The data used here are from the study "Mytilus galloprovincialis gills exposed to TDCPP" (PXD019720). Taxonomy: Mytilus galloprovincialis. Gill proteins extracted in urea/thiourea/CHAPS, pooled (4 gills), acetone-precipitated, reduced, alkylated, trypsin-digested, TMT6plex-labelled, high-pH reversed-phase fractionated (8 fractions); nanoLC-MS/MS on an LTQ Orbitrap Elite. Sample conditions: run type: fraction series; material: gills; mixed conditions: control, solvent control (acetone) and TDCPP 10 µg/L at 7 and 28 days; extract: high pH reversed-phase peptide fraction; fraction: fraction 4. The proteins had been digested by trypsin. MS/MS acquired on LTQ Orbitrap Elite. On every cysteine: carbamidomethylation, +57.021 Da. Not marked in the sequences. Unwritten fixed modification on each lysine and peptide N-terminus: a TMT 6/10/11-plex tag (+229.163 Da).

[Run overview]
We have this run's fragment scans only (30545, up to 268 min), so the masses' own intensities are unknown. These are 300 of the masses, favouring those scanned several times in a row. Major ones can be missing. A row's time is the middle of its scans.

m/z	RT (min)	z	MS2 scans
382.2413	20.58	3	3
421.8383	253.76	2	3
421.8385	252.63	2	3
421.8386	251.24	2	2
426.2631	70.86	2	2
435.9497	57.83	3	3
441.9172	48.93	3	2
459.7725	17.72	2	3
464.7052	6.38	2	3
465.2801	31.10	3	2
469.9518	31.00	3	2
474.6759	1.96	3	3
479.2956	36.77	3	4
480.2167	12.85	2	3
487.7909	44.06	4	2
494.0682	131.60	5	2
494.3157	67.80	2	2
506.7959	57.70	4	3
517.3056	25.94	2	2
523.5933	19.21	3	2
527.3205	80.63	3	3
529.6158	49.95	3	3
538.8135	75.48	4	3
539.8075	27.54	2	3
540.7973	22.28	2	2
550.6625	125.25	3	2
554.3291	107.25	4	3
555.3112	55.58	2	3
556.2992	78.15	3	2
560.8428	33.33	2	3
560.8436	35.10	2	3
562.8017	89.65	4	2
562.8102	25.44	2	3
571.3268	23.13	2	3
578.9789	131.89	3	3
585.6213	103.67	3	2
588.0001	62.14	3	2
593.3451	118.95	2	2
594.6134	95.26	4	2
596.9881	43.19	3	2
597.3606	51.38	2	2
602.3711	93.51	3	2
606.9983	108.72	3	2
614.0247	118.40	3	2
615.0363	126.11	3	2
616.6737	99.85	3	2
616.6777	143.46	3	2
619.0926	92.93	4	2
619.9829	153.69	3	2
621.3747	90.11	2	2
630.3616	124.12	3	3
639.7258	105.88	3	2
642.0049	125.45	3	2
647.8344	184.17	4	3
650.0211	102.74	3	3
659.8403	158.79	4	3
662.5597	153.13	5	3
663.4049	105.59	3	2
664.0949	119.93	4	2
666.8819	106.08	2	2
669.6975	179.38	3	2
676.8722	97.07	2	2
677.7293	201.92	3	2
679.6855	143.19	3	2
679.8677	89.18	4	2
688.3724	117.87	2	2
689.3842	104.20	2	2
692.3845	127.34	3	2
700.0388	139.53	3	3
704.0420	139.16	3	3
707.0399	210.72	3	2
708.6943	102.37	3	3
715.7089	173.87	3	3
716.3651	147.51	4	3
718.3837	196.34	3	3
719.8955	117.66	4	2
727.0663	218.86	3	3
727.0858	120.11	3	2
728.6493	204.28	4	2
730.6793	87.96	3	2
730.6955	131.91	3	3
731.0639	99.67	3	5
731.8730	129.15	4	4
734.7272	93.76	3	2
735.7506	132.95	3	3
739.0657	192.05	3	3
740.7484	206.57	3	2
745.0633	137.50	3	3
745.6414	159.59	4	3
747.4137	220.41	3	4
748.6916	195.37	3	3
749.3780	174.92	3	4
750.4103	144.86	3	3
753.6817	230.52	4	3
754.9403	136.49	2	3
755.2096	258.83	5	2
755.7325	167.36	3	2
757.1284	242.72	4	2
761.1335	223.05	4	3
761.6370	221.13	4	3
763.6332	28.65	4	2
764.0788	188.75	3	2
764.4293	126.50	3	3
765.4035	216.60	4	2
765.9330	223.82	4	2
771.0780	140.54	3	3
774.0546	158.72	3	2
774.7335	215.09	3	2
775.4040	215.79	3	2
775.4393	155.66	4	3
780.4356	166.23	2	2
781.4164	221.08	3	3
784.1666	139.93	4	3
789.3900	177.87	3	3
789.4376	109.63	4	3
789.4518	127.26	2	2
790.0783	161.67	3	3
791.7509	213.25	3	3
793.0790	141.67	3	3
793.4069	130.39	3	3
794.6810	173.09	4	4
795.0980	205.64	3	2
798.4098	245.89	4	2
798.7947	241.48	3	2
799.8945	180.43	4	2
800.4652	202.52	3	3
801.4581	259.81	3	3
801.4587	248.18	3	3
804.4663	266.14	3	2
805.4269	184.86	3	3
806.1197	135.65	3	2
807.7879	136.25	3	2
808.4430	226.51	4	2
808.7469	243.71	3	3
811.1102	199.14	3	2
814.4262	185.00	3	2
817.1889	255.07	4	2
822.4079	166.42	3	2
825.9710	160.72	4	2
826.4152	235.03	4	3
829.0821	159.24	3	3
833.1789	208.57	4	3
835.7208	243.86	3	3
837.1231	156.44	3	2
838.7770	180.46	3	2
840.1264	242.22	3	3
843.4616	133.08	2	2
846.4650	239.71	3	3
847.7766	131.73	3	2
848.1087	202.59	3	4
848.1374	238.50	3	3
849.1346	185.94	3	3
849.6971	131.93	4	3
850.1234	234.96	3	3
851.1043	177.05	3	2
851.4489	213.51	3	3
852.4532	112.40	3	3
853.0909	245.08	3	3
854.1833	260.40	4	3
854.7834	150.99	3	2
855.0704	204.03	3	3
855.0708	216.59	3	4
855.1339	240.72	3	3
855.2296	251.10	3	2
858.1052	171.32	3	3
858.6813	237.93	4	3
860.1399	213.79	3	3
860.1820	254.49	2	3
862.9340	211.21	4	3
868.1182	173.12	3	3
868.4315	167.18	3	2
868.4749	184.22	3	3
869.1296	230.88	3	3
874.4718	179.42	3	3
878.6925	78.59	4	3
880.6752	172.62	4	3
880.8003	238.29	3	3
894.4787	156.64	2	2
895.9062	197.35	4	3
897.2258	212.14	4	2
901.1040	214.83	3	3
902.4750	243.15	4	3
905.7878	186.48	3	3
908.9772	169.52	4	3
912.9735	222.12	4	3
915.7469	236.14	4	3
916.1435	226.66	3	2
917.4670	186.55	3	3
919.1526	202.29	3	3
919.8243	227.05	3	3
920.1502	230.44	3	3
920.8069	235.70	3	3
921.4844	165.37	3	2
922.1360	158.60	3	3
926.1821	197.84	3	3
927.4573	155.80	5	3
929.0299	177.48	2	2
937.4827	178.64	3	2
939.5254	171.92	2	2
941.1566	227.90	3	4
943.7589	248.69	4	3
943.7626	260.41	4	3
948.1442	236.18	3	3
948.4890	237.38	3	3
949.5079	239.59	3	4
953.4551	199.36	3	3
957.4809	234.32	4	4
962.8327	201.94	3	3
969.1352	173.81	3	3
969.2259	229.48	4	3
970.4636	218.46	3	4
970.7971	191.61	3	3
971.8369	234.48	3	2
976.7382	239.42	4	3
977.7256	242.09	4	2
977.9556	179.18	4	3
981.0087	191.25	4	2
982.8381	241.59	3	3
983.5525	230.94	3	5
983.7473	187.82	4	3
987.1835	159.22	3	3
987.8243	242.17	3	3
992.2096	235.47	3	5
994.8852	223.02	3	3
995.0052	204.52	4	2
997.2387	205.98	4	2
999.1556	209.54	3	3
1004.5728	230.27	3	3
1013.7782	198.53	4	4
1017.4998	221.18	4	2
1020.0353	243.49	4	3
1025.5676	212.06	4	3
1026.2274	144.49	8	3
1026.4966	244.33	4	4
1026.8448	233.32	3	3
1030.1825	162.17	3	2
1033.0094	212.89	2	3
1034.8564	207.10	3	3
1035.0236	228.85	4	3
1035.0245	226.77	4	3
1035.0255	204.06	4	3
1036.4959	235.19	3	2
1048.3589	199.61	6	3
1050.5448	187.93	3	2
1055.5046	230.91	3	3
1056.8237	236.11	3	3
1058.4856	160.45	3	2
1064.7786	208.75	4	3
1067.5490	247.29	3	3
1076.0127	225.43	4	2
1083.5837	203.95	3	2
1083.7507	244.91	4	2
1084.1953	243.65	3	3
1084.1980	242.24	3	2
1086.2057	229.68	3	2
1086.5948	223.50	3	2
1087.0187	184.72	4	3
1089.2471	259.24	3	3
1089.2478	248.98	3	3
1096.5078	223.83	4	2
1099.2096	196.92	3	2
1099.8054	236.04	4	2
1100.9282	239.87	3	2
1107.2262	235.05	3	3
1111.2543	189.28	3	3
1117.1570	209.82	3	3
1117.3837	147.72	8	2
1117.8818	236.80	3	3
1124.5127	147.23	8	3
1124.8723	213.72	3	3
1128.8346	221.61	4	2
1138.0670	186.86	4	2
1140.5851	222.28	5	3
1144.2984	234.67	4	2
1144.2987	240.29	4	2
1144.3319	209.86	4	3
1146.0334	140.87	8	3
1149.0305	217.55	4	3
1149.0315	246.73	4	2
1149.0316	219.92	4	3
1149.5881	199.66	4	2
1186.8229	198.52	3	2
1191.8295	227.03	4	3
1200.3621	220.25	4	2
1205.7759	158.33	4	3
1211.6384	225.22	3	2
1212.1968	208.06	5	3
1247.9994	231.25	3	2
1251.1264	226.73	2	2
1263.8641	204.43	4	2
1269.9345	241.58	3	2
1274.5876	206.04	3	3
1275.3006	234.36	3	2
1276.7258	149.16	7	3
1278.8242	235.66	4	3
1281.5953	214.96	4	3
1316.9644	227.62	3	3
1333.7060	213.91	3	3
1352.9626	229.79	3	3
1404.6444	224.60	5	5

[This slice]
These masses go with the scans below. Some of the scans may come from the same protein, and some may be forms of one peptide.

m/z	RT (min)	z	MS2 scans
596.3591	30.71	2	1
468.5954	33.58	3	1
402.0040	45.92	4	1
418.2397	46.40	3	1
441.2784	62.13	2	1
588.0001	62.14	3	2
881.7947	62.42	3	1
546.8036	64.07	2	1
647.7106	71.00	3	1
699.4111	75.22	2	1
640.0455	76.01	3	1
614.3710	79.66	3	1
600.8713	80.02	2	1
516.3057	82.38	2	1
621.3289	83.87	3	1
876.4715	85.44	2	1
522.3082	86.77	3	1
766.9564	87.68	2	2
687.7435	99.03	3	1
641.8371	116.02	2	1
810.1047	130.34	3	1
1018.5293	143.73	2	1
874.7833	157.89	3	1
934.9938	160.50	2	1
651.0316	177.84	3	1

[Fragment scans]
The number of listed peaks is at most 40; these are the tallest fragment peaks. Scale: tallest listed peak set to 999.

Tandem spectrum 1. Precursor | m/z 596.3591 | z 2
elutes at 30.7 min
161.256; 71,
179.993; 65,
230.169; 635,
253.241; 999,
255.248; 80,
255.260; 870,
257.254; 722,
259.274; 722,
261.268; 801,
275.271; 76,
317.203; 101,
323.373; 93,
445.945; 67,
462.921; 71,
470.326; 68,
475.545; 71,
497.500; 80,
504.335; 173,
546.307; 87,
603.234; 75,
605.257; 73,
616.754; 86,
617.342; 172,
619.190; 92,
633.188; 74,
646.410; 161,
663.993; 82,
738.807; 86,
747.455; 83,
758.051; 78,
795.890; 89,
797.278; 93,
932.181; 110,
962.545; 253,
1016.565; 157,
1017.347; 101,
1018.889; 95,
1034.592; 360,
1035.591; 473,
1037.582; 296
Fragment annotation: 504.335 (y2) | 646.410 (y4) | 747.455 (y5) | 317.203 (b1) | 546.307 (b3) | 617.342 (b4) | 230.169 (whole tag)
Peptide: SQTAAQK (0.90)
Protein: GST N-terminal domain-containing protein (MGAL_10B044039, A0A8B6CXS9)

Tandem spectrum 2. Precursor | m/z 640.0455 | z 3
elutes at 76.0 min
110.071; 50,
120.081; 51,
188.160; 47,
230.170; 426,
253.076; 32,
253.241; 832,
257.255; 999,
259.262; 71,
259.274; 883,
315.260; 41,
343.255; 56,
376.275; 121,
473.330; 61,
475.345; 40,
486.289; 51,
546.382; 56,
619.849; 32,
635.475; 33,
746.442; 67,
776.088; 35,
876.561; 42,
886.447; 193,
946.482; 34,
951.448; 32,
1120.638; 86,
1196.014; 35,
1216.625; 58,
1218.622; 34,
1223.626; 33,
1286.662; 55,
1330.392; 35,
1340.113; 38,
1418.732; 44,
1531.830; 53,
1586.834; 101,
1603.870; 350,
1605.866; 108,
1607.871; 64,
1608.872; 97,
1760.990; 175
Fragment annotation: 376.275 (y1) | 475.345 (y2) | 546.382 (y3) | 343.255 (b1) | 886.447 (b6) | 315.260 (a1) | 230.170 (whole tag)
Peptide: LGQENDKEAVK (0.90)
Protein: NCK-associated protein 1 (MGAL_10B018105, A0A8B6H369)

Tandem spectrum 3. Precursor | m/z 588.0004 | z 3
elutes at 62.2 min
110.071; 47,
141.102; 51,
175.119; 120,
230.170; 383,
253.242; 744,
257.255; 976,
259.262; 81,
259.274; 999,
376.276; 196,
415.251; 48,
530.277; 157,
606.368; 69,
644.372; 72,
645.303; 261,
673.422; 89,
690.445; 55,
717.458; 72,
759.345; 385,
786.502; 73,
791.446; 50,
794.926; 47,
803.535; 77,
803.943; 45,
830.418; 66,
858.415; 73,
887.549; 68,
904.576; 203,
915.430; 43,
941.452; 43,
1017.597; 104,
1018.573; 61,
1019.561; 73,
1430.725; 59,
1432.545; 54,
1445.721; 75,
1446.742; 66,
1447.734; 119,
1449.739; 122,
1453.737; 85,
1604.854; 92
Fragment annotation: 175.119 (y1) | 690.445 (y4) | 803.535 (y5) | 904.576 (y6) | 415.251 (b2) | 530.277 (b3) | 645.303 (b4) | 759.345 (b5) | 858.415 (b6) | 673.422 (y4-NH3) | 786.502 (y5-NH3) | 887.549 (y6-NH3) | 941.452 (b7-H2O) | 830.418 (a6) | 230.170 (whole tag)
Peptide: GQDDNVTLASKR (0.99)
Protein: 18 kDa Sin3-associated polypeptide (MGAL_10B019566, A0A8B6EMH5)

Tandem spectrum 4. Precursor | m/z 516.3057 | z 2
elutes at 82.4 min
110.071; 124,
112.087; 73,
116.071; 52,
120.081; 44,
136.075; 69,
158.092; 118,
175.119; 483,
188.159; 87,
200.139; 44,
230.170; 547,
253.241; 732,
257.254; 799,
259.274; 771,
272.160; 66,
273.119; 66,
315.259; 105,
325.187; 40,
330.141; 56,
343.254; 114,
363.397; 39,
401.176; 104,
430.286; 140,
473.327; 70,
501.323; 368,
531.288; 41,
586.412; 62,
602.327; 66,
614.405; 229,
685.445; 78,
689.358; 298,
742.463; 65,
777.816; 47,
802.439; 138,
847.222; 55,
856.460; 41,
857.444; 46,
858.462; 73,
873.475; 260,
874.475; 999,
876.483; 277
Fragment annotation: 175.119 (y1) | 531.288 (y5) | 602.327 (y6) | 689.358 (y7) | 343.254 (b1) | 430.286 (b2) | 501.323 (b3) | 614.405 (b4) | 685.445 (b5) | 742.463 (b6) | 158.092 (y1-NH3) | 273.119 (y2-NH3) | 330.141 (y3-NH3) | 401.176 (y4-NH3) | 315.259 (a1) | 473.327 (a3) | 586.412 (a4) | 272.160 (int SAI) | 112.087 (immonium R-NH3) | 230.170 (whole tag)
Peptide: LSAIAGDR (0.99)
Protein: Mitochondria-eating protein (MGAL_10B062570, A0A8B6BF25)

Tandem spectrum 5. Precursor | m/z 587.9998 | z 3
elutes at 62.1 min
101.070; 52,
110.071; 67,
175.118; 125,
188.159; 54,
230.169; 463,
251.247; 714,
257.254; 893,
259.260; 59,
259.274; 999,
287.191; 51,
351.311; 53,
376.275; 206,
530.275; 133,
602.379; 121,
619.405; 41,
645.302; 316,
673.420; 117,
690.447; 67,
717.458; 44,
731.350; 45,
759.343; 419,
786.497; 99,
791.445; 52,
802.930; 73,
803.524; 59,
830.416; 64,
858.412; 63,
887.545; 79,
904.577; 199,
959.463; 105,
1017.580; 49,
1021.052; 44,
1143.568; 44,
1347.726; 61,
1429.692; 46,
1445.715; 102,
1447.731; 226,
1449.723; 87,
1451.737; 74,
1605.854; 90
Same precursor as scan 3 and at about the same time. Shared peaks include that scan's b3, b4, b5, b6, y1, y4, y5 and y6.
Fragment annotation: 175.118 (y1) | 619.405 (y3) | 690.447 (y4) | 803.524 (y5) | 904.577 (y6) | 1347.726 (y10) | 287.191 (b1) | 530.275 (b3) | 645.302 (b4) | 759.343 (b5) | 858.412 (b6) | 959.463 (b7) | 1143.568 (b9) | 602.379 (y3-NH3) | 673.420 (y4-NH3) | 786.497 (y5-NH3) | 887.545 (y6-NH3) | 731.350 (a5) | 830.416 (a6) | 101.070 (immonium Q) | 230.169 (whole tag)
Peptide: GQDDNVTLASKR (0.99)
Protein: 18 kDa Sin3-associated polypeptide (MGAL_10B019566, A0A8B6EMH5)

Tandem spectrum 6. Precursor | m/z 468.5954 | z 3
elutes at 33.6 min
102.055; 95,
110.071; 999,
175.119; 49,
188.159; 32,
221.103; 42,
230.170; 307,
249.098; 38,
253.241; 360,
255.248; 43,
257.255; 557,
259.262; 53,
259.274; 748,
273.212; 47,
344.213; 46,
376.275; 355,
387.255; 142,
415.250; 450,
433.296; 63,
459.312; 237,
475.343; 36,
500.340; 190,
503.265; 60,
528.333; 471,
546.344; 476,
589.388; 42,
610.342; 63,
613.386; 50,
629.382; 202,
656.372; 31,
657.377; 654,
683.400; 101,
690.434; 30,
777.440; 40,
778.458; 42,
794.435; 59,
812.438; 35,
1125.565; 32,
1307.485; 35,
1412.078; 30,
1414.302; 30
Fragment annotation: 376.275 (y1) | 610.342 (y3) | 344.213 (b2) | 415.250 (b3) | 528.333 (b4) | 657.377 (b5) | 794.435 (b6) | 459.312 (y2-CH4SO) | 546.344 (y3-CH4SO) | 683.400 (y4-CH4SO) | 387.255 (a3) | 500.340 (a4) | 629.382 (a5) | 102.055 (immonium E) | 110.071 (immonium H) | 230.170 (whole tag)
Peptide: GGAIEHSM(ox)K (0.99)
Protein: Uncharacterized protein (MGAL_10B077408, A0A8B6H3J5)

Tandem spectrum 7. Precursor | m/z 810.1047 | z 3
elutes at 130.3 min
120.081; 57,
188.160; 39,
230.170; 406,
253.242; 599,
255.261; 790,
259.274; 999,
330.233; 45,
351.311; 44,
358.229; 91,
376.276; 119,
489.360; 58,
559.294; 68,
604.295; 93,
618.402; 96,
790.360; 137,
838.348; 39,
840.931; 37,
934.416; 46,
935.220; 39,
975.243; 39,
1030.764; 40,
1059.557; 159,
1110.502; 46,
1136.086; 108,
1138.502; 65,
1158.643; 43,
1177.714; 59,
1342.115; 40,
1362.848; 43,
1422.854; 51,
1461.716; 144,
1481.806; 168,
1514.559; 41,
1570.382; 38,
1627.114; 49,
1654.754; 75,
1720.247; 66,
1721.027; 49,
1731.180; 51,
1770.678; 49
Fragment annotation: 376.276 (y1) | 489.360 (y2) | 618.402 (y3) | 1177.714 (y6) | 358.229 (b1) | 604.295 (b3) | 790.360 (b5) | 934.416 (b7) | 1138.502 (b9) | 330.233 (a1) | 1110.502 (a9) | 120.081 (immonium F) | 230.170 (whole tag)
Peptide: QMDADGSGFLSKDEIK (0.99)
Protein: Sulfhydryl light chain (MGAL_10B031769, A0A8B6CFE5)

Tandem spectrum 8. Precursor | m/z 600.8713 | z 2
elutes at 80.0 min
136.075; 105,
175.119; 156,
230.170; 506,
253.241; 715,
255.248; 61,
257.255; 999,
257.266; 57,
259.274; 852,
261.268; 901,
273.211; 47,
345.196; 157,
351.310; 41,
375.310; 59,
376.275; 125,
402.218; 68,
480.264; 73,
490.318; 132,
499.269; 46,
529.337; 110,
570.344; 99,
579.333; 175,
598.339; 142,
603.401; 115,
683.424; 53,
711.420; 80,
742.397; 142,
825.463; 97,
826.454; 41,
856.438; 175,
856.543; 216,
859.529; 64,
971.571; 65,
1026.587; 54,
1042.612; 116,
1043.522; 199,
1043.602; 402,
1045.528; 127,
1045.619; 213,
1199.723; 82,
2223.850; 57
Fragment annotation: 376.275 (y1) | 490.318 (y2) | 603.401 (y3) | 856.543 (y6) | 345.196 (b1) | 402.218 (b2) | 499.269 (b3) | 598.339 (b4) | 711.420 (b5) | 825.463 (b6) | 570.344 (a4) | 683.424 (a5) | 230.170 (whole tag)
Peptide: DGPVLNK (0.90)
Protein: Mitochondria-eating protein (MGAL_10B062570, A0A8B6BF25)

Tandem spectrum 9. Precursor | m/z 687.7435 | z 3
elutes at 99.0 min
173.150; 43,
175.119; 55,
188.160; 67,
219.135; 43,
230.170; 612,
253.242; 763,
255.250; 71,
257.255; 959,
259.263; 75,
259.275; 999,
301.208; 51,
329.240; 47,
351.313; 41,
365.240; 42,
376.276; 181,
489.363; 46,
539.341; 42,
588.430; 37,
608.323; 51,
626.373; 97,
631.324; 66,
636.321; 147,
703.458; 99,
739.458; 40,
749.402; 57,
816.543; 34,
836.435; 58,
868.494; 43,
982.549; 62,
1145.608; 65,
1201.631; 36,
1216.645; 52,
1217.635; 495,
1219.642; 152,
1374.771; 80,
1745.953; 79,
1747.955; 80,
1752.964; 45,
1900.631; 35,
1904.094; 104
Fragment annotation: 376.276 (y1) | 489.363 (y2) | 588.430 (y3) | 703.458 (y4) | 816.543 (y5) | 301.208 (b1) | 631.324 (b5) | 230.170 (whole tag)
Peptide: ASAGDEKQIDVIK (0.90)
Protein: EF-hand domain-containing protein (MGAL_10B006061, A0A8B6FWZ8)

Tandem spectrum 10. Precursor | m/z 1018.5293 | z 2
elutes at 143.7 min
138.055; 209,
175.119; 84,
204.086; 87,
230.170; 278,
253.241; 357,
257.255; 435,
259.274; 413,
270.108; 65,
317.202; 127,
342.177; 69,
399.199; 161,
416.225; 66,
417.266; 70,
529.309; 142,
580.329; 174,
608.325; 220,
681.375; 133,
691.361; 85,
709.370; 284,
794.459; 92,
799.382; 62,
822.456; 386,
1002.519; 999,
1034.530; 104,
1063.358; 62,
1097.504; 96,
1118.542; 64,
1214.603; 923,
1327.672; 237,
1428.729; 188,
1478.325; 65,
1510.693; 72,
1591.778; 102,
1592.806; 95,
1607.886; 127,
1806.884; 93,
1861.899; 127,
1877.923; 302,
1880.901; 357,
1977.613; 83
Fragment annotation: 175.119 (y1) | 416.225 (y4) | 529.309 (y5) | 1002.519 (y10) | 1214.603 (y12) | 1327.672 (y13) | 1428.729 (y14) | 1591.778 (y15) | 317.202 (b1) | 608.325 (b3) | 709.370 (b4) | 822.456 (b5) | 1034.530 (b7) | 342.177 (y3-NH3) | 399.199 (y4-NH3) | 691.361 (b4-H2O) | 417.266 (a2) | 580.329 (a3) | 681.375 (a4) | 794.459 (a5) | 270.108 (int PDG) | 230.170 (whole tag)
Peptide: SQYTLPDGSSIELGPSR (0.99)
Protein: Centractin (MGAL_10B091562, A0A8B6FXI7)

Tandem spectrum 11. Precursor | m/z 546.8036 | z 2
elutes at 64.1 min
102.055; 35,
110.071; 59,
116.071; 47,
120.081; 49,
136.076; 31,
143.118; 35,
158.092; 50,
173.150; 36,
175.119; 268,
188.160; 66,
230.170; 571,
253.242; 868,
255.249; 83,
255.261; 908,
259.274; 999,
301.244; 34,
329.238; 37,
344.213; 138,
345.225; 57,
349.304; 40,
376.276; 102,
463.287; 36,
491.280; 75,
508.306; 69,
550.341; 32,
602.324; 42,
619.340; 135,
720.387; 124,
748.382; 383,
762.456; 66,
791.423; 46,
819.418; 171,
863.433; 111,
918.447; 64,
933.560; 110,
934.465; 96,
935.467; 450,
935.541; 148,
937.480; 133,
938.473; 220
Fragment annotation: 175.119 (y1) | 345.225 (y3) | 602.324 (y5) | 344.213 (b1) | 491.280 (b2) | 619.340 (b3) | 748.382 (b4) | 819.418 (b5) | 158.092 (y1-NH3) | 463.287 (a2) | 720.387 (a4) | 791.423 (a5) | 102.055 (immonium E) | 120.081 (immonium F) | 230.170 (whole tag)
Peptide: NFQEAVR (0.99)
Protein: 6-phosphofructokinase (MGAL_10B043406, A0A8B6H991)

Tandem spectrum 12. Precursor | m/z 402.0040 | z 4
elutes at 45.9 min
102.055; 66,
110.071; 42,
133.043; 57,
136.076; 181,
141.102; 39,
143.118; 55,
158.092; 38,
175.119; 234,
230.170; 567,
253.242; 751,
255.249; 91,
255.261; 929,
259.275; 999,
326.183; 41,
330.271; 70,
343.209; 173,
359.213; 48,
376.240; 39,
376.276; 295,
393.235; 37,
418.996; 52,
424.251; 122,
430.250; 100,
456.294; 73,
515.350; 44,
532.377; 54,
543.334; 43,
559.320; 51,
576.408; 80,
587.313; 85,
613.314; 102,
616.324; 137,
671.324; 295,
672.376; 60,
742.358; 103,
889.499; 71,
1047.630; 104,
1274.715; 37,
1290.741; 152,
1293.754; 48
Fragment annotation: 376.276 (y1) | 359.213 (b1) | 613.314 (b3-NH3) | 742.358 (b4-NH3) | 102.055 (immonium E) | 230.170 (whole tag)
Peptide: ERDELKK (0.50)
Protein: Mitochondria-eating protein (MGAL_10B058981, A0A8B6HT72), if the peptide is right

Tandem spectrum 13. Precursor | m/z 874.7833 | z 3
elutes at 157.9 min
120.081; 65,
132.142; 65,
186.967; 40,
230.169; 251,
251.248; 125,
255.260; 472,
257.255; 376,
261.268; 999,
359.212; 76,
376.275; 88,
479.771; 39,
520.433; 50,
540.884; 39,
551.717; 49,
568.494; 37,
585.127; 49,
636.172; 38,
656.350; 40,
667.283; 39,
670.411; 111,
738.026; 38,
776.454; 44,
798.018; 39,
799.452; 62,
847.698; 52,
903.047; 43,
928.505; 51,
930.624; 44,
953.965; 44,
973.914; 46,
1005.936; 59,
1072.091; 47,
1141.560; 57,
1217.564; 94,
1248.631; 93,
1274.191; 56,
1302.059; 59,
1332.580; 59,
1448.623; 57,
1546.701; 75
Fragment annotation: 376.275 (y1) | 670.411 (y3) | 799.452 (y4) | 928.505 (y5) | 1217.564 (y7) | 1332.580 (y8) | 1546.701 (y10) | 359.212 (b1) | 120.081 (immonium F) | 230.169 (whole tag)
Peptide: EVFNKVDDCEEEFFK (0.99)
Protein: Uncharacterized protein (MGAL_10B063474, A0A8B6DMY0)

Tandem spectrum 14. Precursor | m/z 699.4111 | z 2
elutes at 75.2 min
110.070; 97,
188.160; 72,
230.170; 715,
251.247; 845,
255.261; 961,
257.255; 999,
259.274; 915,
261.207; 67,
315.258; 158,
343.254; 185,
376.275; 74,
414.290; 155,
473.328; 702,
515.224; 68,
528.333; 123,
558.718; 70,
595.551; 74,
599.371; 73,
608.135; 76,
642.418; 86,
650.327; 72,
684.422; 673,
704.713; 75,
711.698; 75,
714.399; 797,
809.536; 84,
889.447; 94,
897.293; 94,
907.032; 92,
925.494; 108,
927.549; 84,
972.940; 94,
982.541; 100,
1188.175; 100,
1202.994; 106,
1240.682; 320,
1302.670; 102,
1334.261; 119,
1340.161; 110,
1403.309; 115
Fragment annotation: 376.275 (y1) | 473.328 (y2) | 684.422 (y4) | 343.254 (b1) | 414.290 (b2) | 528.333 (b3) | 599.371 (b4) | 714.399 (b5) | 925.494 (b7) | 315.258 (a1) | 230.170 (whole tag)
Peptide: LANADPNPK (0.99)
Protein: SH3-domain binding protein 2 (MGAL_10B007738, A0A8B6DLQ6)

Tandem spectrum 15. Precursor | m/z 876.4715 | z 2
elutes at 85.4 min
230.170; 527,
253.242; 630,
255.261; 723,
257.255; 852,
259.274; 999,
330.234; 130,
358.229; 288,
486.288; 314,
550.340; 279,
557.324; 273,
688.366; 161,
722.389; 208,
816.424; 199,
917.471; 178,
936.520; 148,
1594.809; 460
Fragment annotation: 550.340 (y3) | 722.389 (y5) | 936.520 (y7) | 358.229 (b1) | 486.288 (b2) | 557.324 (b3) | 688.366 (b4) | 816.424 (b5) | 917.471 (b6) | 330.234 (a1) | 230.170 (whole tag)
Peptide: QQAMQTLGDSSK (0.99)
Protein: Uncharacterized protein (MGAL_10B036217, A0A8B6EYQ6)

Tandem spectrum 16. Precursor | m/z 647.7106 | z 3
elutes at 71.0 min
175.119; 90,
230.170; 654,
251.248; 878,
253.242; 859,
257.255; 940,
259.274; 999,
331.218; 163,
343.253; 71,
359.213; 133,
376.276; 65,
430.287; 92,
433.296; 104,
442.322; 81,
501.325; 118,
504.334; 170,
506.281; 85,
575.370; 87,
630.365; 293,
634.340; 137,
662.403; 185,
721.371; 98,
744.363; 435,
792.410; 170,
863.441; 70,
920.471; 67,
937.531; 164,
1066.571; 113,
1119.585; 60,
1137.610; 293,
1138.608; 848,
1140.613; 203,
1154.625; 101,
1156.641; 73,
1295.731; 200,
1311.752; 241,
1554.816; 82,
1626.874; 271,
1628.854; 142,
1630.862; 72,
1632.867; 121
Fragment annotation: 175.119 (y1) | 744.363 (y7) | 1311.752 (y10) | 331.218 (b1) | 430.287 (b2) | 501.325 (b3) | 630.365 (b4) | 230.170 (whole tag)
Peptide: TVAEPIKPGQESAR (0.90)
Protein: NCK-associated protein 1 (MGAL_10B018105, A0A8B6H369)

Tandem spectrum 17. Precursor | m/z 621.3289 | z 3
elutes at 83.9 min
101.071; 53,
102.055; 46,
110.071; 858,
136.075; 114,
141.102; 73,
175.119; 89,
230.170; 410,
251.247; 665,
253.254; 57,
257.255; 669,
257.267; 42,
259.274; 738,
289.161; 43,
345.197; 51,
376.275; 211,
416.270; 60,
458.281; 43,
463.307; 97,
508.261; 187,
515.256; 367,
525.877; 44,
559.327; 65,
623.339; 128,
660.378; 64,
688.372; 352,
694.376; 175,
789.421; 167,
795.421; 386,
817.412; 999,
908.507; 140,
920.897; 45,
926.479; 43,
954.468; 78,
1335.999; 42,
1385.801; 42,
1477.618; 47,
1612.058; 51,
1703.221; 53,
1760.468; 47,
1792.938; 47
Fragment annotation: 376.275 (y1) | 463.307 (y2) | 623.339 (y3) | 694.376 (y4) | 795.421 (y5) | 908.507 (y6) | 345.197 (b1) | 458.281 (b2) | 559.327 (b3) | 688.372 (b4) | 817.412 (b5) | 954.468 (b6) | 660.378 (a4) | 789.421 (a5) | 926.479 (a6) | 102.055 (immonium E) | 110.071 (immonium H) | 230.170 (whole tag)
Peptide: DLTEEHITACSK (0.99)
Protein: Mitochondria-eating protein (MGAL_10B062570, A0A8B6BF25)

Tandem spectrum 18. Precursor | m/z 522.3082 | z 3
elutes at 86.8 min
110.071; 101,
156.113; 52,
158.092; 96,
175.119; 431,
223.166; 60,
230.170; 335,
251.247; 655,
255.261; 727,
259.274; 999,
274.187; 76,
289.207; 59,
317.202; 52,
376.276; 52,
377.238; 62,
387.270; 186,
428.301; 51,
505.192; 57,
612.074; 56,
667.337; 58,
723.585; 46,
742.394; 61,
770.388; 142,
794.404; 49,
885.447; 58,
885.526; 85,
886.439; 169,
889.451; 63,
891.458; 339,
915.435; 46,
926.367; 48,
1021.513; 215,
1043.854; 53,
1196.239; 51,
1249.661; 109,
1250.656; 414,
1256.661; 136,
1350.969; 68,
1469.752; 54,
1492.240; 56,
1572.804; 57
Fragment annotation: 175.119 (y1) | 387.270 (y3) | 794.404 (y6) | 891.458 (y7) | 317.202 (b1) | 158.092 (y1-NH3) | 289.207 (a1) | 230.170 (whole tag)
Peptide: SKPYEDVLR (0.99)
Protein: Transgelin (MGAL_10B015749, A0A8B6CXE7)

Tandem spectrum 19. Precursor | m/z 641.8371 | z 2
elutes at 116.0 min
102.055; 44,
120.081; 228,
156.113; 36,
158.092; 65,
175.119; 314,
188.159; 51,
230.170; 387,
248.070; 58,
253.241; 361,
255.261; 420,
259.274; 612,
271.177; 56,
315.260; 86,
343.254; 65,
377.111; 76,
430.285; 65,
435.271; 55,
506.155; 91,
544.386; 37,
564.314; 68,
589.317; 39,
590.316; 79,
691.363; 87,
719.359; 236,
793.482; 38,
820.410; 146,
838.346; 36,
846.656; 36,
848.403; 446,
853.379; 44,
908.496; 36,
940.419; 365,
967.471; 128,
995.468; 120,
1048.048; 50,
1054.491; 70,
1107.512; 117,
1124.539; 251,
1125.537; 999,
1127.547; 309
Fragment annotation: 175.119 (y1) | 435.271 (y3) | 564.314 (y4) | 853.379 (y6) | 940.419 (y7) | 343.254 (b1) | 430.285 (b2) | 590.316 (b3) | 719.359 (b4) | 848.403 (b5) | 995.468 (b6) | 158.092 (y1-NH3) | 271.177 (y2-NH3) | 315.260 (a1) | 691.363 (a4) | 820.410 (a5) | 967.471 (a6) | 377.111 (int SCE) | 506.155 (int SCEE) | 102.055 (immonium E) | 120.081 (immonium F) | 230.170 (whole tag)
Peptide: ISCEEFLR (0.99)
Protein: Sulfhydryl light chain (MGAL_10B031769, A0A8B6CFE5)

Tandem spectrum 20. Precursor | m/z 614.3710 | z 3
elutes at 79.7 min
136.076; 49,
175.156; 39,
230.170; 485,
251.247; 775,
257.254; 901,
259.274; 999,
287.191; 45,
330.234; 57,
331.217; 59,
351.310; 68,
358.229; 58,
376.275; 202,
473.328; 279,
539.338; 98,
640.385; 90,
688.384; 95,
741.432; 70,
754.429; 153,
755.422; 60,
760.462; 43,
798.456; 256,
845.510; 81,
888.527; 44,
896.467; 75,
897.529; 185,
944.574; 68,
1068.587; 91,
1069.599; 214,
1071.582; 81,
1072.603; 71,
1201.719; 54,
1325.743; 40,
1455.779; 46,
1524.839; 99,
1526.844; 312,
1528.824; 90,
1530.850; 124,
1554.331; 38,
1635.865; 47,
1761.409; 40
Fragment annotation: 376.275 (y1) | 539.338 (y2) | 640.385 (y3) | 741.432 (y4) | 798.456 (y5) | 897.529 (y6) | 845.510 (b3) | 944.574 (b4) | 1201.719 (b7) | 331.217 (a1) | 136.076 (immonium Y) | 230.170 (whole tag)
Peptide: EKEVVGTTYK (0.99)
Protein: Caprin-1 (MGAL_10B085998, A0A8B6D5B7)

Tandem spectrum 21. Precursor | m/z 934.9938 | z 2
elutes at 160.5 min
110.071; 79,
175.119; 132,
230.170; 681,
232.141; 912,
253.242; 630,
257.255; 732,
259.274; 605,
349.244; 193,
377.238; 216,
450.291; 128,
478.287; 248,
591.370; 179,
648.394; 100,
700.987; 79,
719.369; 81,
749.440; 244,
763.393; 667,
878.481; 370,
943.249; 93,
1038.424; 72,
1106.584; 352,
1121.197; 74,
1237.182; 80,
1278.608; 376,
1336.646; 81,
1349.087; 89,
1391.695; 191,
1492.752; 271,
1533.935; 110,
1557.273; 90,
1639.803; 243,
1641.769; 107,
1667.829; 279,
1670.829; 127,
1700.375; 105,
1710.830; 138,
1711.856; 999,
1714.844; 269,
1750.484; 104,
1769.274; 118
Fragment annotation: 175.119 (y1) | 232.141 (y2) | 763.393 (y7) | 1278.608 (y12) | 1391.695 (y13) | 1492.752 (y14) | 377.238 (b1) | 478.287 (b2) | 591.370 (b3) | 648.394 (b4) | 749.440 (b5) | 878.481 (b6) | 1106.584 (b8) | 349.244 (a1) | 450.291 (a2) | 230.170 (whole tag)
Peptide: FTLGTEIDTTTLDGR (0.99)
Protein: Uncharacterized protein (MGAL_10B036217, A0A8B6EYQ6)

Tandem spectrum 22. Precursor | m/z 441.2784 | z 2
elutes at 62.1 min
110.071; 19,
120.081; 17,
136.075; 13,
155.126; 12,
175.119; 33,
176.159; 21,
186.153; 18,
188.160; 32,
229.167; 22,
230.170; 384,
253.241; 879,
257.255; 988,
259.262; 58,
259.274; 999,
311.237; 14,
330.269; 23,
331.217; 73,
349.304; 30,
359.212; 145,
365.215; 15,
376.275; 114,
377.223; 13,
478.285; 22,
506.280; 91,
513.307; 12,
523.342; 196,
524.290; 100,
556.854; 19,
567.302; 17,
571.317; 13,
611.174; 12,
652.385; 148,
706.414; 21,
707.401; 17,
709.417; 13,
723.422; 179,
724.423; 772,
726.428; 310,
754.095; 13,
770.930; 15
Fragment annotation: -
Peptide: unassigned

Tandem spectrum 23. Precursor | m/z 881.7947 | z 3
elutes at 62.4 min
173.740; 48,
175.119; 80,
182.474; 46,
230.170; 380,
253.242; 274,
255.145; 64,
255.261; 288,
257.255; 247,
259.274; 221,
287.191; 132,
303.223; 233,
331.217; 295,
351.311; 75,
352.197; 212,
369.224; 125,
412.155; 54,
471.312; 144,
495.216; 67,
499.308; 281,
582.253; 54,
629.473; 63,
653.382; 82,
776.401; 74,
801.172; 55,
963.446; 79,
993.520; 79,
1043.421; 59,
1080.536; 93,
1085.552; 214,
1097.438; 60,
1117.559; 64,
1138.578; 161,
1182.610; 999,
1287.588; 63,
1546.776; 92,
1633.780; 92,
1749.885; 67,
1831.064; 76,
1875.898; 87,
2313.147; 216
Fragment annotation: 175.119 (y1) | 369.224 (y3) | 1085.552 (y11) | 1182.610 (y12) | 2313.147 (y24) | 331.217 (b1) | 499.308 (b3) | 653.382 (b5) | 993.520 (b9) | 255.145 (y2-NH3) | 352.197 (y3-NH3) | 303.223 (a1) | 471.312 (a3) | 495.216 (int PGPGGE) | 230.170 (whole tag)
Peptide: TPAPGPGGESPQRPPAGTSTTTPPR (0.90)
Protein: Dynein light intermediate chain (MGAL_10B033588, A0A8B6F4T0)

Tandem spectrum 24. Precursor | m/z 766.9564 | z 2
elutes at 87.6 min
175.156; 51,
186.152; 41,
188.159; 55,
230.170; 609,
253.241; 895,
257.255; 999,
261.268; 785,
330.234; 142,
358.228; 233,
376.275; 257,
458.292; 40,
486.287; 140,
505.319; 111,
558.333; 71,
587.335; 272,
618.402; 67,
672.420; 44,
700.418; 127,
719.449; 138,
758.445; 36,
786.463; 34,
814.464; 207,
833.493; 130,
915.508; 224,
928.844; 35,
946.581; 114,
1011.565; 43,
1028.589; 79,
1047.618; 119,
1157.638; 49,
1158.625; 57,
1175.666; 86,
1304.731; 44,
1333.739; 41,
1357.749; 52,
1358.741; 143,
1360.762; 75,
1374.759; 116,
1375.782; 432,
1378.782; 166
Fragment annotation: 376.275 (y1) | 505.319 (y2) | 618.402 (y3) | 719.449 (y4) | 833.493 (y5) | 946.581 (y6) | 1047.618 (y7) | 358.228 (b1) | 486.287 (b2) | 587.335 (b3) | 700.418 (b4) | 814.464 (b5) | 915.508 (b6) | 1028.589 (b7) | 1157.638 (b8) | 1011.565 (b7-NH3) | 330.234 (a1) | 458.292 (a2) | 672.420 (a4) | 786.463 (a5) | 758.445 (p-NH3 2+) | 230.170 (whole tag)
Peptide: QQTINTLEK (0.99)
Protein: Mitochondria-eating protein (MGAL_10B062570, A0A8B6BF25)

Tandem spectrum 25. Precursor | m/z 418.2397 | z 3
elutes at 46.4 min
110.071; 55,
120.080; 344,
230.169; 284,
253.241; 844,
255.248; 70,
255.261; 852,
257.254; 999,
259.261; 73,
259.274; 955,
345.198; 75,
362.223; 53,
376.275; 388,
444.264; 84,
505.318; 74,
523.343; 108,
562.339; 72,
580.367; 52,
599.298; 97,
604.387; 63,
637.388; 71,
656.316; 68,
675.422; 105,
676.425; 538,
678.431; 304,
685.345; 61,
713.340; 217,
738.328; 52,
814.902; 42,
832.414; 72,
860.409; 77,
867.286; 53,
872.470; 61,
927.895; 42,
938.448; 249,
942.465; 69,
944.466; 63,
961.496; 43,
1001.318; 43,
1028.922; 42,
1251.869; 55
Fragment annotation: 376.275 (y1) | 523.343 (y2) | 580.367 (y3) | 637.388 (y4) | 345.198 (b1) | 599.298 (b3-NH3) | 656.316 (b4-NH3) | 713.340 (b5-NH3) | 860.409 (b6-NH3) | 120.080 (immonium F) | 230.169 (whole tag)
Peptide: DRDGGFK (0.90)
Protein: Caprin-1 (MGAL_10B085998, A0A8B6D5B7)

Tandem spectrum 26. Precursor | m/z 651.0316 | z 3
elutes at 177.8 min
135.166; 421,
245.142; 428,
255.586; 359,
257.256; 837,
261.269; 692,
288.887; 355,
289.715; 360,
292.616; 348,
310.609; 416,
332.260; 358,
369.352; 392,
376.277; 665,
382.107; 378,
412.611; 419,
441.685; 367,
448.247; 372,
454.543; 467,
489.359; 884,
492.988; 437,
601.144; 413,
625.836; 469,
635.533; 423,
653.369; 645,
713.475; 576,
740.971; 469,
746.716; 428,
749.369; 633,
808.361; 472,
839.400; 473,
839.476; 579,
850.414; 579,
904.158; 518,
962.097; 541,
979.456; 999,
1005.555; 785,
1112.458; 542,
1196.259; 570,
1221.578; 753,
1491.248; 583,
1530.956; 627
Fragment annotation: 376.277 (y1) | 489.359 (y2) | 749.369 (b4) | 850.414 (b5) | 979.456 (b6) | 1221.578 (b8) | 713.475 (y4-NH3)
Peptide: NFEETELEQLIK (0.99)
Protein: EF-hand domain-containing protein (MGAL_10B006061, A0A8B6FWZ8)

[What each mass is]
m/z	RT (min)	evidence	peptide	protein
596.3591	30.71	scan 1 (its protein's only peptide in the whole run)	SQTAAQK	GST N-terminal domain-containing protein (A0A8B6CXS9) (rests on one peptide)
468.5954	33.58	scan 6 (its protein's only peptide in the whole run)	GGAIEHSM(ox)K	Uncharacterized protein (A0A8B6H3J5) (rests on one peptide)
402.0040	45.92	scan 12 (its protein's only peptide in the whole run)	ERDELKK (uncertain)	Mitochondria-eating protein (A0A8B6HT72), if the peptide is right (rests on one peptide)
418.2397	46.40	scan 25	DRDGGFK	Caprin-1 (A0A8B6D5B7)
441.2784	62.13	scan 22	unassigned	-
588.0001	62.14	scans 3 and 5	GQDDNVTLASKR	18 kDa Sin3-associated polypeptide (A0A8B6EMH5)
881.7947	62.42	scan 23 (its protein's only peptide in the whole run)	TPAPGPGGESPQRPPAGTSTTTPPR	Dynein light intermediate chain (A0A8B6F4T0) (rests on one peptide)
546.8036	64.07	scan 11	NFQEAVR	6-phosphofructokinase (A0A8B6H991)
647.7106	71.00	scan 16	TVAEPIKPGQESAR	NCK-associated protein 1 (A0A8B6H369)
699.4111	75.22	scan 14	LANADPNPK	SH3-domain binding protein 2 (A0A8B6DLQ6)
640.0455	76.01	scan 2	LGQENDKEAVK	NCK-associated protein 1 (A0A8B6H369)
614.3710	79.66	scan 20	EKEVVGTTYK	Caprin-1 (A0A8B6D5B7)
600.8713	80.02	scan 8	DGPVLNK	Mitochondria-eating protein (A0A8B6BF25)
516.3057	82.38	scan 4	LSAIAGDR	Mitochondria-eating protein (A0A8B6BF25)
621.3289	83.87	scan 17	DLTEEHITACSK	Mitochondria-eating protein (A0A8B6BF25)
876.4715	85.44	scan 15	QQAMQTLGDSSK	Uncharacterized protein (A0A8B6EYQ6)
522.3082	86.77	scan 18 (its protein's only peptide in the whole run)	SKPYEDVLR	Transgelin (A0A8B6CXE7) (rests on one peptide)
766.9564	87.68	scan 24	QQTINTLEK	Mitochondria-eating protein (A0A8B6BF25)
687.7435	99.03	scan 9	ASAGDEKQIDVIK	EF-hand domain-containing protein (A0A8B6FWZ8)
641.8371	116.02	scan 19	ISCEEFLR	Sulfhydryl light chain (A0A8B6CFE5)
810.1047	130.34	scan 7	QMDADGSGFLSKDEIK	Sulfhydryl light chain (A0A8B6CFE5)
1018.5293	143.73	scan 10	SQYTLPDGSSIELGPSR	Centractin (A0A8B6FXI7)
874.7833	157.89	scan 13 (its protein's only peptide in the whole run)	EVFNKVDDCEEEFFK	Uncharacterized protein (A0A8B6DMY0) (rests on one peptide)
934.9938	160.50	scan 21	FTLGTEIDTTTLDGR	Uncharacterized protein (A0A8B6EYQ6)
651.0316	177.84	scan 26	NFEETELEQLIK	EF-hand domain-containing protein (A0A8B6FWZ8)

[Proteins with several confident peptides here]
- Scans 2 and 16: 2 peptides of NCK-associated protein 1 (MGAL_10B018105, A0A8B6H369). These scans cover residues 642-655 and 1080-1090 of its 1138 residues.
- Scans 4, 8, 17 and 24: 4 peptides of Mitochondria-eating protein (MGAL_10B062570, A0A8B6BF25). These scans cover residues 200-208, 341-348, 485-496 and 555-561 of its 571 residues.
- Scans 7 and 19: 2 peptides of Sulfhydryl light chain (MGAL_10B031769, A0A8B6CFE5). These scans cover residues 85-100 and 129-136 of its 139 residues.
- Scans 9 and 26: 2 peptides of EF-hand domain-containing protein (MGAL_10B006061, A0A8B6FWZ8). These scans cover residues 353-377 of its 390 residues.
- Scans 15 and 21: 2 peptides of Uncharacterized protein (MGAL_10B036217, A0A8B6EYQ6). These scans cover residues 31-42 and 69-83 of its 136 residues.
- Scans 20 and 25: 2 peptides of Caprin-1 (MGAL_10B085998, A0A8B6D5B7). These scans cover residues 74-83 and 454-460 of its 504 residues.